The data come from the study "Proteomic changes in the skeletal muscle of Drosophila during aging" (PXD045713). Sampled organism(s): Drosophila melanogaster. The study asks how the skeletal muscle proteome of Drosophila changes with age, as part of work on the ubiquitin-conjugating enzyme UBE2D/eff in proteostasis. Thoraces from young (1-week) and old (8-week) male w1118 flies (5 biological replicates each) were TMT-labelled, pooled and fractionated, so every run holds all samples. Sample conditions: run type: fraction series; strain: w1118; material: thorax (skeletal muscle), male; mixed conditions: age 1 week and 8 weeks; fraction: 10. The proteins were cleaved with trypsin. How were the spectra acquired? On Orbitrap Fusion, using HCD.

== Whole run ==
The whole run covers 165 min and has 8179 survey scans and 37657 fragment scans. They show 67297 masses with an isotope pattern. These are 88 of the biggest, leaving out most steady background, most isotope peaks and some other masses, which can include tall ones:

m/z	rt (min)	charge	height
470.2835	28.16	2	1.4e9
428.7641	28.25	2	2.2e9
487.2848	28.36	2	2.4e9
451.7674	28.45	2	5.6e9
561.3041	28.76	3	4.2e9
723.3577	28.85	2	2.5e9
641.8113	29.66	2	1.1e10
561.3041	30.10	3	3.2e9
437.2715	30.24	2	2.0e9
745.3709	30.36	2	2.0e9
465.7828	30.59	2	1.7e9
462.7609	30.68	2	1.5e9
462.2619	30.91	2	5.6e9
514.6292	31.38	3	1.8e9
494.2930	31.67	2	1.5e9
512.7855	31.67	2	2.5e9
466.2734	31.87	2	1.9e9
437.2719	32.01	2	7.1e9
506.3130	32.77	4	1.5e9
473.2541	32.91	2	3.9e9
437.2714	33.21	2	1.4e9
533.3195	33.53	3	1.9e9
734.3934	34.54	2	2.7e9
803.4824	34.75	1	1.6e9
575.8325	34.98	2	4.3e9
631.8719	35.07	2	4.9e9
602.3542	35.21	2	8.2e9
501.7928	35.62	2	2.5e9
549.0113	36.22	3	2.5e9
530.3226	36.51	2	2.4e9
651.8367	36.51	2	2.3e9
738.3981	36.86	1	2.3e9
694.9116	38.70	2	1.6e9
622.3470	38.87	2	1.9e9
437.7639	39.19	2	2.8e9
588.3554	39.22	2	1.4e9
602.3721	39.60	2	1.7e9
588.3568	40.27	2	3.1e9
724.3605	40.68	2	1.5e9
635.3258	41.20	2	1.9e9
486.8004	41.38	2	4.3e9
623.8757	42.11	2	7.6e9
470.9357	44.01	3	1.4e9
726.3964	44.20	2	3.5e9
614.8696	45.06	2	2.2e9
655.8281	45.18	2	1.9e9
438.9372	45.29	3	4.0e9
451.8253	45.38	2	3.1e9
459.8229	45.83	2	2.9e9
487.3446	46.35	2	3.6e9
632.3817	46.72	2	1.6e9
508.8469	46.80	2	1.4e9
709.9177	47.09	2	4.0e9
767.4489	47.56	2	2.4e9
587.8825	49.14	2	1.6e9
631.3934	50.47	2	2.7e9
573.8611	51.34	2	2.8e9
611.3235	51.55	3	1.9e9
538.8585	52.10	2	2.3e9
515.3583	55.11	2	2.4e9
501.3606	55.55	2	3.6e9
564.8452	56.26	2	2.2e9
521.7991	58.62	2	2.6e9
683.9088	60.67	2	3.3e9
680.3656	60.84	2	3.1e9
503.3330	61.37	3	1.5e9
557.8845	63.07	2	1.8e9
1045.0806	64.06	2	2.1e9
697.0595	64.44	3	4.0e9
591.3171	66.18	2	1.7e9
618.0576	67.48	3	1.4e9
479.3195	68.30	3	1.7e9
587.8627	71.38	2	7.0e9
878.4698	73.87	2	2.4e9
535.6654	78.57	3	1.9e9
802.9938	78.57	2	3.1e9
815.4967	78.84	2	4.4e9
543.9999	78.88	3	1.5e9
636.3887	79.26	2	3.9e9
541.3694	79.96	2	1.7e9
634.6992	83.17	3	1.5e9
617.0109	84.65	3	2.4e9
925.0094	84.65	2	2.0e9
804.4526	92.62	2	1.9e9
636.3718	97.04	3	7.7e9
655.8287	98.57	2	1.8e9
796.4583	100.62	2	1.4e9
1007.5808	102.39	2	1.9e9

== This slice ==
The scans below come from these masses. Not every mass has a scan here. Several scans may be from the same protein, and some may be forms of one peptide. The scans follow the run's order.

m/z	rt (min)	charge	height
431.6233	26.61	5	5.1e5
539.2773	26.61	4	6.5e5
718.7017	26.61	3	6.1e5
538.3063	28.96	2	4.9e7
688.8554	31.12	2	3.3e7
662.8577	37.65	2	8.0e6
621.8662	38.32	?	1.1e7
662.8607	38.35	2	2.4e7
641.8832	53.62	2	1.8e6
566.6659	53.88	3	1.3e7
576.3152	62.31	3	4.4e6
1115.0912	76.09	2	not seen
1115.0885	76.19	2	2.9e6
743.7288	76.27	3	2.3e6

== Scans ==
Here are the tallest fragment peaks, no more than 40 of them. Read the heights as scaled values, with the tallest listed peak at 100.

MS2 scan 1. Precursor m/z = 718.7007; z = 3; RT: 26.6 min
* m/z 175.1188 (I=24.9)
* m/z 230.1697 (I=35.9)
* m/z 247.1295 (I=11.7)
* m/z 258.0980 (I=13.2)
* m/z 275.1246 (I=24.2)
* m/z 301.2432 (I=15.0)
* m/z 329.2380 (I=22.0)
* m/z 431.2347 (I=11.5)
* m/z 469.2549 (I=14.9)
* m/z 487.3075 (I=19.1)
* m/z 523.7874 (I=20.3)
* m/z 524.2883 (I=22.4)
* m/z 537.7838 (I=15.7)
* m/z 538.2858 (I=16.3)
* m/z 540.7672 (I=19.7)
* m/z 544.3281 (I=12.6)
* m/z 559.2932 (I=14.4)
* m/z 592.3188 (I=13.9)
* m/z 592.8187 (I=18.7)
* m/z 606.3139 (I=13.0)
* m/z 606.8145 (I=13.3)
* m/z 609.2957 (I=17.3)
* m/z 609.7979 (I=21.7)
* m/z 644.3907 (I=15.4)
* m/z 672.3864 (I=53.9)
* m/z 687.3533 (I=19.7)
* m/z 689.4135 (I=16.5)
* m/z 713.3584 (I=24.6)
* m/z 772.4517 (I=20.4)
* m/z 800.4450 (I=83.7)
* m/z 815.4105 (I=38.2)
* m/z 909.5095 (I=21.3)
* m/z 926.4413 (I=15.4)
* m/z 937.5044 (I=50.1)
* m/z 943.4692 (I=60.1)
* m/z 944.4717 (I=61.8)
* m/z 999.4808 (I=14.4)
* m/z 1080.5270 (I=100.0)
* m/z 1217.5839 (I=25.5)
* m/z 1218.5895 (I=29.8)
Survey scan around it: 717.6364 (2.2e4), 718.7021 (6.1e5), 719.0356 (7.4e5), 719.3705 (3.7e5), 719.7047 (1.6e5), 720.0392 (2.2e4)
Likeliest peptide: (+229.16)-VSAGQQHHHQQQQQQR
Confidence in the match: 99%
From: CG13845 protein (CG13845, A0APX3)
Assignments: y1 175.1188, whole tag 230.1697, HH-CO internal 247.1295, HH internal 275.1246, a1 301.2432, b1 329.2380, y3 431.2347, b7++ 469.2549, b3 487.3075, b8++ 537.7838, b8++ isotope 538.2858, y8++ 540.7672, b4 544.3281, y4 559.2932, b9++ 606.3139, b9++ isotope 606.8145, y9++ 609.2957, y9++ isotope 609.7979, a5 644.3907, b5 672.3864, y5 687.3533, a6 772.4517, b6 800.4450, y6 815.4105, a7 909.5095, y7-NH3 926.4413, b7 937.5044, y7 943.4692, y7 isotope 944.4717, y8 1080.5270, y9 1217.5839, y9 isotope 1218.5895

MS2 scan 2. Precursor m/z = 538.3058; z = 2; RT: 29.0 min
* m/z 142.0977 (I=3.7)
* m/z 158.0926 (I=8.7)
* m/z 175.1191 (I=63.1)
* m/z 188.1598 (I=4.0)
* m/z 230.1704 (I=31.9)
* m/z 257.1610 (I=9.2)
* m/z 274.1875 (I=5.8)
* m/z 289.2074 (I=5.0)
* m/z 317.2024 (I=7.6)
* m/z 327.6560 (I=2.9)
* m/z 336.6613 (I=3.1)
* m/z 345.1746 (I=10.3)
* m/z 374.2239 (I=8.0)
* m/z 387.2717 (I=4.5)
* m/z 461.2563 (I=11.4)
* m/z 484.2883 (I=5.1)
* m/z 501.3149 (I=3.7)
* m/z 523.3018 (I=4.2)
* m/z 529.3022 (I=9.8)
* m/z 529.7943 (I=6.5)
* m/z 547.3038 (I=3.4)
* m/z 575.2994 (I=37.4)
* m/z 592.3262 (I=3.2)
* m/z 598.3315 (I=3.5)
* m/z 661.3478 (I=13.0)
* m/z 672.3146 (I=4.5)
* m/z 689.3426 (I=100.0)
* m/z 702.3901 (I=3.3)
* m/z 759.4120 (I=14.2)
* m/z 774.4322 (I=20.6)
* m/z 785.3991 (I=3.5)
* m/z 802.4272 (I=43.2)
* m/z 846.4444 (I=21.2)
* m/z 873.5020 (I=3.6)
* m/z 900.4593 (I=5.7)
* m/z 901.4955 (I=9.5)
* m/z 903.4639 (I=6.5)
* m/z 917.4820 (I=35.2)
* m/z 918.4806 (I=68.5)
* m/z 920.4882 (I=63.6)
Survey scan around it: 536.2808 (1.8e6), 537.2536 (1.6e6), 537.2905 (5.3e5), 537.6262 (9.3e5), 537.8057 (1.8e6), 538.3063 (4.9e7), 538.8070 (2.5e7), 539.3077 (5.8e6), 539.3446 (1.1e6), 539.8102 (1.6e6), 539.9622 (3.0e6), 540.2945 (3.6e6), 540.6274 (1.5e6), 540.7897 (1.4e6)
Likeliest peptide: (+229.16)-SGSNNLVR
Confidence in the match: 99%
From: No-mechanoreceptor potential A long isoform (nompA, Q9BMD5)
Assignments: y1-NH3 158.0926, y1 175.1191, whole tag 230.1704, y2-NH3 257.1610, y2 274.1875, a1 289.2074, b1 317.2024, b2 374.2239, y3 387.2717, b3 461.2563, y4-NH3 484.2883, y4 501.3149, p-H2O++ 529.3022, p-NH3++ 529.7943, a4 547.3038, b4 575.2994, y5-NH3 598.3315, a5 661.3478, b5-NH3 672.3146, b5 689.3426, y6 702.3901, y7 759.4120, a6 774.4322, b6-NH3 785.3991, b6 802.4272, a7 873.5020, b7 901.4955

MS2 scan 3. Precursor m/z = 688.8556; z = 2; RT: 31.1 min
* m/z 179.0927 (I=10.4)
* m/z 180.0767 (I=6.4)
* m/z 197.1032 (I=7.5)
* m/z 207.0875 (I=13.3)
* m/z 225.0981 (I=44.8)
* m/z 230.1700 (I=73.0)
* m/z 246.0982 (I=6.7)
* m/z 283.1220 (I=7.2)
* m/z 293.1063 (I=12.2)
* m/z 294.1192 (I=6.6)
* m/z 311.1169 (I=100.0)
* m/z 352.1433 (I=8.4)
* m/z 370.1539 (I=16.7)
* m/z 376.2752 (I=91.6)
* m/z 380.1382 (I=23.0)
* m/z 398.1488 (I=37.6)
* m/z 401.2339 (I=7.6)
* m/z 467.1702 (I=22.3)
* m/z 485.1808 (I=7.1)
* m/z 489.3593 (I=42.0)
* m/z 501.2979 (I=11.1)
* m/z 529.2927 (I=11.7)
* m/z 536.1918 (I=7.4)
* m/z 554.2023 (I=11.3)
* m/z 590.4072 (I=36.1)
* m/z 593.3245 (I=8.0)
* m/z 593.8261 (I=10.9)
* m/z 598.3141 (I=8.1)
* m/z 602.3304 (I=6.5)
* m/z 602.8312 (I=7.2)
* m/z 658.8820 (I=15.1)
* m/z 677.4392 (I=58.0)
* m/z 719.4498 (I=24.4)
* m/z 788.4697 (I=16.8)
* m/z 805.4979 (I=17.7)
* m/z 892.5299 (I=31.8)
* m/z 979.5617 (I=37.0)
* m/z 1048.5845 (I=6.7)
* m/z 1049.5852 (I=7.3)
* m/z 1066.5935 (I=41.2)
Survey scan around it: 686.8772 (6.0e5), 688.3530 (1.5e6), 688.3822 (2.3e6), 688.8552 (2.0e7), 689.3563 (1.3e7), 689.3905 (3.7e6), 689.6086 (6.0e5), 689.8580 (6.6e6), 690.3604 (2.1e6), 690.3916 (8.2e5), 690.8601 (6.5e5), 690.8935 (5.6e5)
Likeliest peptide: (+42.01)-MHSSSQSTLK(+229.16)
Confidence in the match: 99%
From: Short stop, isoform H (shot, A1Z9J3)
Assignments: HS-CO internal 197.1032, HS-H2O internal 207.0875, HS internal 225.0981, whole tag 230.1700, a2 283.1220, b2-H2O 293.1063, b2 311.1169, a3 370.1539, y1 376.2752, b3-H2O 380.1382, b3 398.1488, b4-H2O 467.1702, b4 485.1808, y2 489.3593, b5-H2O 554.2023, y3 590.4072, y9-H2O++ 593.3245, y9-H2O++ isotope 593.8261, y9++ 602.3304, y9++ isotope 602.8312, y4 677.4392, y5-NH3 788.4697, y5 805.4979, y6 892.5299, y7 979.5617, y8-H2O 1048.5845, y8-H2O isotope 1049.5852, y8 1066.5935

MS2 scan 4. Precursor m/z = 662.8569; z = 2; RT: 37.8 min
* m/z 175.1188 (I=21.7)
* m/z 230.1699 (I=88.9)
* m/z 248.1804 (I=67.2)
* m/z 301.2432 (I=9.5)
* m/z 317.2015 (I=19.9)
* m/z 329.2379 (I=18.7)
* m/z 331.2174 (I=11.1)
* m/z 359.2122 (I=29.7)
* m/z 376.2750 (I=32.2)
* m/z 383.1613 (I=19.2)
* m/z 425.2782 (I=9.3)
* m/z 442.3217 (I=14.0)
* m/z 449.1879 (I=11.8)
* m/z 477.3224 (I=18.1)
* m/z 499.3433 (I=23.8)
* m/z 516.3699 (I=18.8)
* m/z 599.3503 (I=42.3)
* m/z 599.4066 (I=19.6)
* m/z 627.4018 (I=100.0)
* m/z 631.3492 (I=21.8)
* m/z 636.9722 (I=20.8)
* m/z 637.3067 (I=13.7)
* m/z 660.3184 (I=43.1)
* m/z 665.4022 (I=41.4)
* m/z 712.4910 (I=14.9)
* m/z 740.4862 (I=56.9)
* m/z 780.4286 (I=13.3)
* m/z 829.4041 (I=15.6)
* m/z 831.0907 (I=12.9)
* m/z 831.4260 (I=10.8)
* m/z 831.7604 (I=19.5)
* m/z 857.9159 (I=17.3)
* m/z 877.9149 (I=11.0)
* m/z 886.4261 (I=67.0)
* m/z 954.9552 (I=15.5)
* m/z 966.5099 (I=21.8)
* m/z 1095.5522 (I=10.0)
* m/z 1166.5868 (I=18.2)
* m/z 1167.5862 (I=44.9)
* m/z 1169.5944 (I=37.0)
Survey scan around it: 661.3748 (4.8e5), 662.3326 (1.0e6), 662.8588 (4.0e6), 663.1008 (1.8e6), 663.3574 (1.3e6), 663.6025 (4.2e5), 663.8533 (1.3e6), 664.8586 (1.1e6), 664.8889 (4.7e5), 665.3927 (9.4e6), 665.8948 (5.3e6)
Likeliest peptide: (+229.16)-EDWSTTK(+229.16)
Confidence in the match: 85%
Alternative assignments: (+229.16)-EWDSTTK(+229.16) (prob. 5%)
From: TRPL translocation defect protein 14 (Ttd14, Q7K556)
Assignments (first sequence): whole tag 230.1699, a1 331.2174, b1 359.2122, y1 376.2750, y2 477.3224, b3 660.3184, y4 665.4022, y6 966.5099

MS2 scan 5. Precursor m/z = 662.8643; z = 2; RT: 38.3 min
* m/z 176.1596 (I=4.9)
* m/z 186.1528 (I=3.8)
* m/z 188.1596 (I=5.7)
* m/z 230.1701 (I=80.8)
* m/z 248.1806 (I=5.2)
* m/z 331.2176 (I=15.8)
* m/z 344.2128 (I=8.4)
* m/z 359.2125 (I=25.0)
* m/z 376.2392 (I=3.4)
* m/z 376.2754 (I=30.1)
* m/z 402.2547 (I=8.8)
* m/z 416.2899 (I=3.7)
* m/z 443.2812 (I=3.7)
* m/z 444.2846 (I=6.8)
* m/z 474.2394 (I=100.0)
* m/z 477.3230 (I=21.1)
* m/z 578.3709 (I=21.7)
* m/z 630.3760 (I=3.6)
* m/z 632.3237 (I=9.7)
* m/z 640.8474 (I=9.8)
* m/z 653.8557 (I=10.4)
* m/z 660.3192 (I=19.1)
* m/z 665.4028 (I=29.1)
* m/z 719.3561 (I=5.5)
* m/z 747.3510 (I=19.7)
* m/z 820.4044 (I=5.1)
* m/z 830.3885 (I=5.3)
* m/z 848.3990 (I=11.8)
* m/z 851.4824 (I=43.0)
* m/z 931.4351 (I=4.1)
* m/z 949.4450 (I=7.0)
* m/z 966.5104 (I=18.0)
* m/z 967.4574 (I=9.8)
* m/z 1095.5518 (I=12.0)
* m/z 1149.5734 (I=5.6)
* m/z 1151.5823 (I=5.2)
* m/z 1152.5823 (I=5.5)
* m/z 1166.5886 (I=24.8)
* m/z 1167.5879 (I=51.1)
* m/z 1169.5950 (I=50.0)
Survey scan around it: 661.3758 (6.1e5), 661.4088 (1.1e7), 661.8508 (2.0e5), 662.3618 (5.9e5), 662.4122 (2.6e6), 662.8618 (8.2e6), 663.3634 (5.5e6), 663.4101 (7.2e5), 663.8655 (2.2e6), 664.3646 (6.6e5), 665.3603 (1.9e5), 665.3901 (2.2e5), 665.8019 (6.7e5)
The same precursor as scan 4. The peaks in common include scan 4's b1, b3, y1, y2, y4 and y6.
Likeliest peptide: (+229.16)-EDWSTTK(+229.16)
Confidence in the match: 99%
From: TRPL translocation defect protein 14 (Ttd14, Q7K556)
Assignments: whole tag 230.1701, a1 331.2176, b1 359.2125, y1 376.2754, b2 474.2394, y2 477.3230, y3 578.3709, a3 632.3237, p-H2O++ 653.8557, b3 660.3192, y4 665.4028, a4 719.3561, b4 747.3510, a5 820.4044, b5-H2O 830.3885, b5 848.3990, y5 851.4824, b6-H2O 931.4351, b6 949.4450, y6 966.5104

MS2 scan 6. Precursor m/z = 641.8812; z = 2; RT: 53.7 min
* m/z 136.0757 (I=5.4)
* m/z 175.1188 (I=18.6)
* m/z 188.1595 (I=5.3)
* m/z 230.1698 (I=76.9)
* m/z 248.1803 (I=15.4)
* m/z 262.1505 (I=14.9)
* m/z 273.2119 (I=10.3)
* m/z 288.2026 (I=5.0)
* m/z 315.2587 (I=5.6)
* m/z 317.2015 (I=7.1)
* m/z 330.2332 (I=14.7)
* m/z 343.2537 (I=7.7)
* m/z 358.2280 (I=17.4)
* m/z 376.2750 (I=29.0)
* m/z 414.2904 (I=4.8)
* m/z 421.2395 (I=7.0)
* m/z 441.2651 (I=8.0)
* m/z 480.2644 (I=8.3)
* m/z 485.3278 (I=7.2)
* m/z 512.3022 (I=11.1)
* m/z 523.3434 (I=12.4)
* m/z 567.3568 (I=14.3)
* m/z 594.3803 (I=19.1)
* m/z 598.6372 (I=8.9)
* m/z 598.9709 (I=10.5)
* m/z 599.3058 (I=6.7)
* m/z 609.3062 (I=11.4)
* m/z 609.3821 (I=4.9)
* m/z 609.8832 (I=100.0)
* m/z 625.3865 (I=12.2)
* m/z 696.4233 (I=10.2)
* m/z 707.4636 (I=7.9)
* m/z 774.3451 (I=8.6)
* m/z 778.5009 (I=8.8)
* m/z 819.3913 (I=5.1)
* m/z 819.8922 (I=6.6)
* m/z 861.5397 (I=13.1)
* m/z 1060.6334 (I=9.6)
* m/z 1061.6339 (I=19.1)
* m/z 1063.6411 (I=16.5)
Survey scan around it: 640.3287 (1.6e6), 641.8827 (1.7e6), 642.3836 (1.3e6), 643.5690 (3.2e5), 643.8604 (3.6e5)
Likeliest peptide: (+229.16)-QM(+15.99)AIAFK(+229.16)
Confidence in the match: 99%
From: Dorsal-related immunity factor Dif (Dif, P98149)
Assignments: whole tag 230.1698, a1 330.2332, b1 358.2280, y1 376.2750, b2-CH4SO 441.2651, b3-CH4SO 512.3022, y2 523.3434, y3 594.3803, p-CH4SO++ 609.8832, b4-CH4SO 625.3865, b5-CH4SO 696.4233, y4 707.4636, y5 778.5009, y6-CH4SO 861.5397

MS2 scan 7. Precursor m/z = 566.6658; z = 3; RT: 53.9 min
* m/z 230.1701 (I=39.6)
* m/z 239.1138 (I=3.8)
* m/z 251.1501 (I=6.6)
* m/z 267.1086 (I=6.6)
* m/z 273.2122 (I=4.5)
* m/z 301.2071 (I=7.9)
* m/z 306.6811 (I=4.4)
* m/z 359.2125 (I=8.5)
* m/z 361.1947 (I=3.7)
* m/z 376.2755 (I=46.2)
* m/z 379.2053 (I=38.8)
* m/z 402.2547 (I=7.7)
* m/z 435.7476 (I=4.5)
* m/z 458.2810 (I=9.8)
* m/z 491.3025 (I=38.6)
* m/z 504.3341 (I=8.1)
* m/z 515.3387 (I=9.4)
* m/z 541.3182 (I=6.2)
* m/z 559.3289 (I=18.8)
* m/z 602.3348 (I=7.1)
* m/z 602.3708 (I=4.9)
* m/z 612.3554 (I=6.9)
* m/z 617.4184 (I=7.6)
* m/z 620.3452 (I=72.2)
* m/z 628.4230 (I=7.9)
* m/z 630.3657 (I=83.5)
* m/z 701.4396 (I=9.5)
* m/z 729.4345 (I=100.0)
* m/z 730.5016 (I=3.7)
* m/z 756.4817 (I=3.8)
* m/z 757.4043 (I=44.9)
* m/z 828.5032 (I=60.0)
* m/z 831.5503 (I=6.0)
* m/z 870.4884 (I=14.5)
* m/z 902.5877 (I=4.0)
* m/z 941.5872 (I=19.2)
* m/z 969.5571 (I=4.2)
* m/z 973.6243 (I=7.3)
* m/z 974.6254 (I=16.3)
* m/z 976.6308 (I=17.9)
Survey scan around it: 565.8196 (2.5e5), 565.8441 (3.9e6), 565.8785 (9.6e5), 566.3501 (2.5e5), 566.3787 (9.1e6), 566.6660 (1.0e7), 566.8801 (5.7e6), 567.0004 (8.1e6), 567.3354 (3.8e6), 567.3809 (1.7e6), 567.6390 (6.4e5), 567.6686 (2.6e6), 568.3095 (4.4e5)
Likeliest peptide: (+229.16)-EVTAVVLHEDK(+229.16)
Confidence in the match: 99%
From: 116 kDa U5 small nuclear ribonucleoprotein component (Dmel\CG4849, Q9VAX8)
Assignments: whole tag 230.1701, HE-CO internal 239.1138, LH internal 251.1501, HE internal 267.1086, b1 359.2125, y1 376.2755, y4++ 379.2053, y5++ 435.7476, b2 458.2810, y2 491.3025, b3-H2O 541.3182, b3 559.3289, y3-H2O 602.3348, a4 602.3708, b4-H2O 612.3554, y3 620.3452, b4 630.3657, a5 701.4396, b5 729.4345, y4 757.4043, b6 828.5032, y5 870.4884, b7 941.5872, y6 969.5571

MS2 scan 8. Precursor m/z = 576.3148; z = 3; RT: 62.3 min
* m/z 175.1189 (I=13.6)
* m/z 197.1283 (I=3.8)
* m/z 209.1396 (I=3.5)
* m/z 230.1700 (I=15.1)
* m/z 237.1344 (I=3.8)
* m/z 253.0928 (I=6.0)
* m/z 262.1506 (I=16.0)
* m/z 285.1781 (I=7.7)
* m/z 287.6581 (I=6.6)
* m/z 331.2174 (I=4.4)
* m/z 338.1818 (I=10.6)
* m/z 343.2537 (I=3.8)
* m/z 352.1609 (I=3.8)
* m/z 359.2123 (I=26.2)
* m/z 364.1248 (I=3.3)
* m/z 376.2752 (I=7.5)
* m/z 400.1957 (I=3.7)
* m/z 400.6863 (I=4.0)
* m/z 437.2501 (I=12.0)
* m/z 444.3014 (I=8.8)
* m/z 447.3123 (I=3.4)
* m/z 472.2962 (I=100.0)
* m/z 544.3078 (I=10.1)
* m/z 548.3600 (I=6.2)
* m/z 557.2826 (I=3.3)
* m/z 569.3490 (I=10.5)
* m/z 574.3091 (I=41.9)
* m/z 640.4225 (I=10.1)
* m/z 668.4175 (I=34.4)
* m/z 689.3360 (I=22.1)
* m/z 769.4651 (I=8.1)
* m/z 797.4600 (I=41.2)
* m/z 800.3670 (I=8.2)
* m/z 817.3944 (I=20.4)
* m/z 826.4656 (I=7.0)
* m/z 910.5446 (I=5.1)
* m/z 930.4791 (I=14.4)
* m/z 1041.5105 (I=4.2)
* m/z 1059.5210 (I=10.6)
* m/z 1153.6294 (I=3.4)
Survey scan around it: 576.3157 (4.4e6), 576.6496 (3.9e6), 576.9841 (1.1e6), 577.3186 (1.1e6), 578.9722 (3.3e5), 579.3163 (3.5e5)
Likeliest peptide: (+229.16)-ELPVELQDHVYR
Confidence in the match: 99%
From: Glucosylceramidase (CG31414, Q4V4J1)
Assignments: y1 175.1189, PV internal 197.1283, HV-CO internal 209.1396, whole tag 230.1700, HV internal 237.1344, DH internal 253.0928, y4++ 287.6581, a1 331.2174, y2 338.1818, DHV internal 352.1609, b1 359.2123, y6-H2O++ 400.1957, y6-NH3++ 400.6863, y3 437.2501, a2 444.3014, b2 472.2962, y4-NH3 557.2826, b3 569.3490, y4 574.3091, a4 640.4225, b4 668.4175, y5 689.3360, a5 769.4651, b5 797.4600, y6-NH3 800.3670, y6 817.3944, b6 910.5446, y7 930.4791, y8-H2O 1041.5105, y8 1059.5210, b8 1153.6294

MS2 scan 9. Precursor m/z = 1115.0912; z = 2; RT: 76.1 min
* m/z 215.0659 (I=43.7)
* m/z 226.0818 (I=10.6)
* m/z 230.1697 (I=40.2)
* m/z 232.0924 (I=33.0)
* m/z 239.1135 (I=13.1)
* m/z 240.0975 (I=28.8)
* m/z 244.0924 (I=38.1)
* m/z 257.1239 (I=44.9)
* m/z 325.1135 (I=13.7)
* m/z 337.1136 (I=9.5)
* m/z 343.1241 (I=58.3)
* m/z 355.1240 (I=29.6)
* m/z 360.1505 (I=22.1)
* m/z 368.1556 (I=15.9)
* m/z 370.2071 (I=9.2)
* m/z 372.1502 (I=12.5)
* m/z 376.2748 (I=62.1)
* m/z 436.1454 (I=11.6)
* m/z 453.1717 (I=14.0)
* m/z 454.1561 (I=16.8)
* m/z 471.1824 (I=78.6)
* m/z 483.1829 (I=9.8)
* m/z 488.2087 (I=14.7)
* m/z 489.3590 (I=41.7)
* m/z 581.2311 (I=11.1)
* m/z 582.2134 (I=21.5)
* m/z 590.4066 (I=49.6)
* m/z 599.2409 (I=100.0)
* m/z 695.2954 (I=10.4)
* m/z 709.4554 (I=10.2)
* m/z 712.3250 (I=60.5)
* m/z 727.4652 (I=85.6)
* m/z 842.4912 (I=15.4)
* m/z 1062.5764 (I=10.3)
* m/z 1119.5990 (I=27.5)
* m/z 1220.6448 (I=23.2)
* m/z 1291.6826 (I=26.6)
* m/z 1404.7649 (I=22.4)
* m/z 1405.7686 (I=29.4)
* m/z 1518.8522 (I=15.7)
Likeliest peptide: (+42.01)-GDQQQLILATGGYDHTIK(+229.16)
Confidence in the match: 99%
From: Protein LST8 homolog (Lst8, Q9W328)
Assignments: b2 215.0659, whole tag 230.1697, HT internal 239.1135, DQ internal 244.0924, QQ internal 257.1239, b3-H2O 325.1135, b3 343.1241, QQL internal 370.2071, DQQ internal 372.1502, y1 376.2748, b4-H2O 453.1717, b4-NH3 454.1561, b4 471.1824, y2 489.3590, b5-H2O 581.2311, b5-NH3 582.2134, y3 590.4066, b5 599.2409, b6-NH3 695.2954, y4-H2O 709.4554, b6 712.3250, y4 727.4652, y5 842.4912, y7 1062.5764, y8 1119.5990, y9 1220.6448, y10 1291.6826, y11 1404.7649, y11 isotope 1405.7686

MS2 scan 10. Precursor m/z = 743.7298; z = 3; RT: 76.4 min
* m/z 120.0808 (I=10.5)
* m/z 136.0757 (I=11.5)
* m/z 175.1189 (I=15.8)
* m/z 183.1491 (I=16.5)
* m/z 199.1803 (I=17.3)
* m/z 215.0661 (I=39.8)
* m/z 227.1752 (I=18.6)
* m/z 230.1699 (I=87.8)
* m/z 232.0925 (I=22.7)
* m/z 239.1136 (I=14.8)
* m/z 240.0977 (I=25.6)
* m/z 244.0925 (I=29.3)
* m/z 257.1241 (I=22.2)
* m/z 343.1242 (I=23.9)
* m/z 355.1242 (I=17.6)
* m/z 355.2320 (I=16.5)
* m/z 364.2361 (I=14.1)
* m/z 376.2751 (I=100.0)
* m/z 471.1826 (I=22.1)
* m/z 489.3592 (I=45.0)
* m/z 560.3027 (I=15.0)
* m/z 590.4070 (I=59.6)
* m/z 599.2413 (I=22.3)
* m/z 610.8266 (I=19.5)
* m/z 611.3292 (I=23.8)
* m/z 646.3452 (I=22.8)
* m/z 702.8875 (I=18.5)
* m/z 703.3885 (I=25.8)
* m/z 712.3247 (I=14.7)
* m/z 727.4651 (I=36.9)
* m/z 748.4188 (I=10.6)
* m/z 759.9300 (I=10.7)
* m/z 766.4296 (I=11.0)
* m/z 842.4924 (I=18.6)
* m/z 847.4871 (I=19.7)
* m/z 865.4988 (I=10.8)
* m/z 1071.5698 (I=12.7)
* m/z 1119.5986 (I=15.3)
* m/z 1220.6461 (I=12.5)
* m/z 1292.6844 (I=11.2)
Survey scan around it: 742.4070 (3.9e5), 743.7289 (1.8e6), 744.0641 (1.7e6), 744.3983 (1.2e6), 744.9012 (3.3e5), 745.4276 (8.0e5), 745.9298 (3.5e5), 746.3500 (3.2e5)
Same neutral mass as scan 9, in a different charge state and at about the same time. Recurring here: scan 9's b6, y1, y2, y3, y4, y5, y8 and y9.
Likeliest peptide: (+42.01)-GDQQQLILATGGYDHTIK(+229.16)
Confidence in the match: 99%
From: Protein LST8 homolog (Lst8, Q9W328)
Assignments: immonium Y 136.0757, LI-CO internal 199.1803, b2 215.0661, LI internal 227.1752, whole tag 230.1699, HT internal 239.1136, DQ internal 244.0925, QQ internal 257.1241, b3 343.1242, y4-H2O++ 355.2320, y4++ 364.2361, y1 376.2751, b4 471.1826, y2 489.3592, y8++ 560.3027, y3 590.4070, b5 599.2413, y9++ 610.8266, y9++ isotope 611.3292, y10++ 646.3452, y11++ 702.8875, y11++ isotope 703.3885, b6 712.3247, y4 727.4651, y5 842.4924, y8 1119.5986, y9 1220.6461

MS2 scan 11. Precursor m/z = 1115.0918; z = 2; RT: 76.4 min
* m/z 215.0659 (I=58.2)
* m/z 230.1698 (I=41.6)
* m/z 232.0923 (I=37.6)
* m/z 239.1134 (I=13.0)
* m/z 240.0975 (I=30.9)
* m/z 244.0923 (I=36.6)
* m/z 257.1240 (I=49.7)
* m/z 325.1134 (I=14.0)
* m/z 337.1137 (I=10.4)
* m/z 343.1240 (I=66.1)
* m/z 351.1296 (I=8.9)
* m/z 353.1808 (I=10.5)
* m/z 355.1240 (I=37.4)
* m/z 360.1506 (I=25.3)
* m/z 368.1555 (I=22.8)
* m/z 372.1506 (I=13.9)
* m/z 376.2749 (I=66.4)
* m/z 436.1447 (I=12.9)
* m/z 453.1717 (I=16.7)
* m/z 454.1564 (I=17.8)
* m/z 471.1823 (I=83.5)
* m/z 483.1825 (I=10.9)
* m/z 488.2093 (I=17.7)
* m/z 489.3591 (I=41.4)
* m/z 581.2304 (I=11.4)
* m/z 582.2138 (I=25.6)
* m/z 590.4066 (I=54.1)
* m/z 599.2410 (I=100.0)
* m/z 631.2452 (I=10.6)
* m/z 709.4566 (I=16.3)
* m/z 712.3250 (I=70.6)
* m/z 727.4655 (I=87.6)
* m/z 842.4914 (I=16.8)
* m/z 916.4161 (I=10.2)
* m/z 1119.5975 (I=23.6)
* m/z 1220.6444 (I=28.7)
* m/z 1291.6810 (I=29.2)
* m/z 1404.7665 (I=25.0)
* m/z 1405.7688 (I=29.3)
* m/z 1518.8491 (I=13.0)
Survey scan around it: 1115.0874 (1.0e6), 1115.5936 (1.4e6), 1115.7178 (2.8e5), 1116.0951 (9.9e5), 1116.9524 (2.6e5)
The same precursor as scan 9 and at about the same time. Shared peaks include scan 9's y2, y3, y4, y5, y8, y9, y10 and y11.
Likeliest peptide: (+42.01)-GDQQQLILATGGYDHTIK(+229.16)
Confidence in the match: 99%
From: Protein LST8 homolog (Lst8, Q9W328)
Assignments: b2 215.0659, whole tag 230.1698, HT internal 239.1134, DQ internal 244.0923, QQ internal 257.1240, b3-H2O 325.1134, b3 343.1240, DQQ internal 372.1506, y1 376.2749, b4-H2O 453.1717, b4-NH3 454.1564, b4 471.1823, y2 489.3591, b5-H2O 581.2304, b5-NH3 582.2138, y3 590.4066, b5 599.2410, y4-H2O 709.4566, b6 712.3250, y4 727.4655, y5 842.4914, y8 1119.5975, y9 1220.6444, y10 1291.6810, y11 1404.7665, y11 isotope 1405.7688

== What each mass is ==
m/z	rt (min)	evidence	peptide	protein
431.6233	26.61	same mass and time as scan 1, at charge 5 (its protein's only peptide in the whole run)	(+229.16)-VSAGQQHHHQQQQQQR	CG13845 protein (A0APX3) (rests on one peptide)
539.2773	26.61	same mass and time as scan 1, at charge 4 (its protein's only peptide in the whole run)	(+229.16)-VSAGQQHHHQQQQQQR	CG13845 protein (A0APX3) (rests on one peptide)
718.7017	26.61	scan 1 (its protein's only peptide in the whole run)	(+229.16)-VSAGQQHHHQQQQQQR	CG13845 protein (A0APX3) (rests on one peptide)
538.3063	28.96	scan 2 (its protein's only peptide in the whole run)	(+229.16)-SGSNNLVR	nompA (rests on one peptide)
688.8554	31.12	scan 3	(+42.01)-MHSSSQSTLK(+229.16)	shot
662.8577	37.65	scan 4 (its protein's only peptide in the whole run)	(+229.16)-EDWSTTK(+229.16)	Ttd14 (rests on one peptide)
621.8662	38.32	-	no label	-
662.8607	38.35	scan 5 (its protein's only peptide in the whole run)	(+229.16)-EDWSTTK(+229.16)	Ttd14 (rests on one peptide)
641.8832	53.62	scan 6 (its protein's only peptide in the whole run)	(+229.16)-QM(+15.99)AIAFK(+229.16)	Dif (rests on one peptide)
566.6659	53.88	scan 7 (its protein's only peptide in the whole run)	(+229.16)-EVTAVVLHEDK(+229.16)	116 kDa U5 small nuclear ribonucleoprotein component (Q9VAX8) (rests on one peptide)
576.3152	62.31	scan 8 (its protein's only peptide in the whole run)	(+229.16)-ELPVELQDHVYR	Glucosylceramidase (Q4V4J1) (rests on one peptide)
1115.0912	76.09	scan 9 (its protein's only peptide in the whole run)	(+42.01)-GDQQQLILATGGYDHTIK(+229.16)	Lst8 (rests on one peptide)
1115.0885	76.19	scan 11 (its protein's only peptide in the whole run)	(+42.01)-GDQQQLILATGGYDHTIK(+229.16)	Lst8 (rests on one peptide)
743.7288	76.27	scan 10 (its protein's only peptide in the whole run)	(+42.01)-GDQQQLILATGGYDHTIK(+229.16)	Lst8 (rests on one peptide)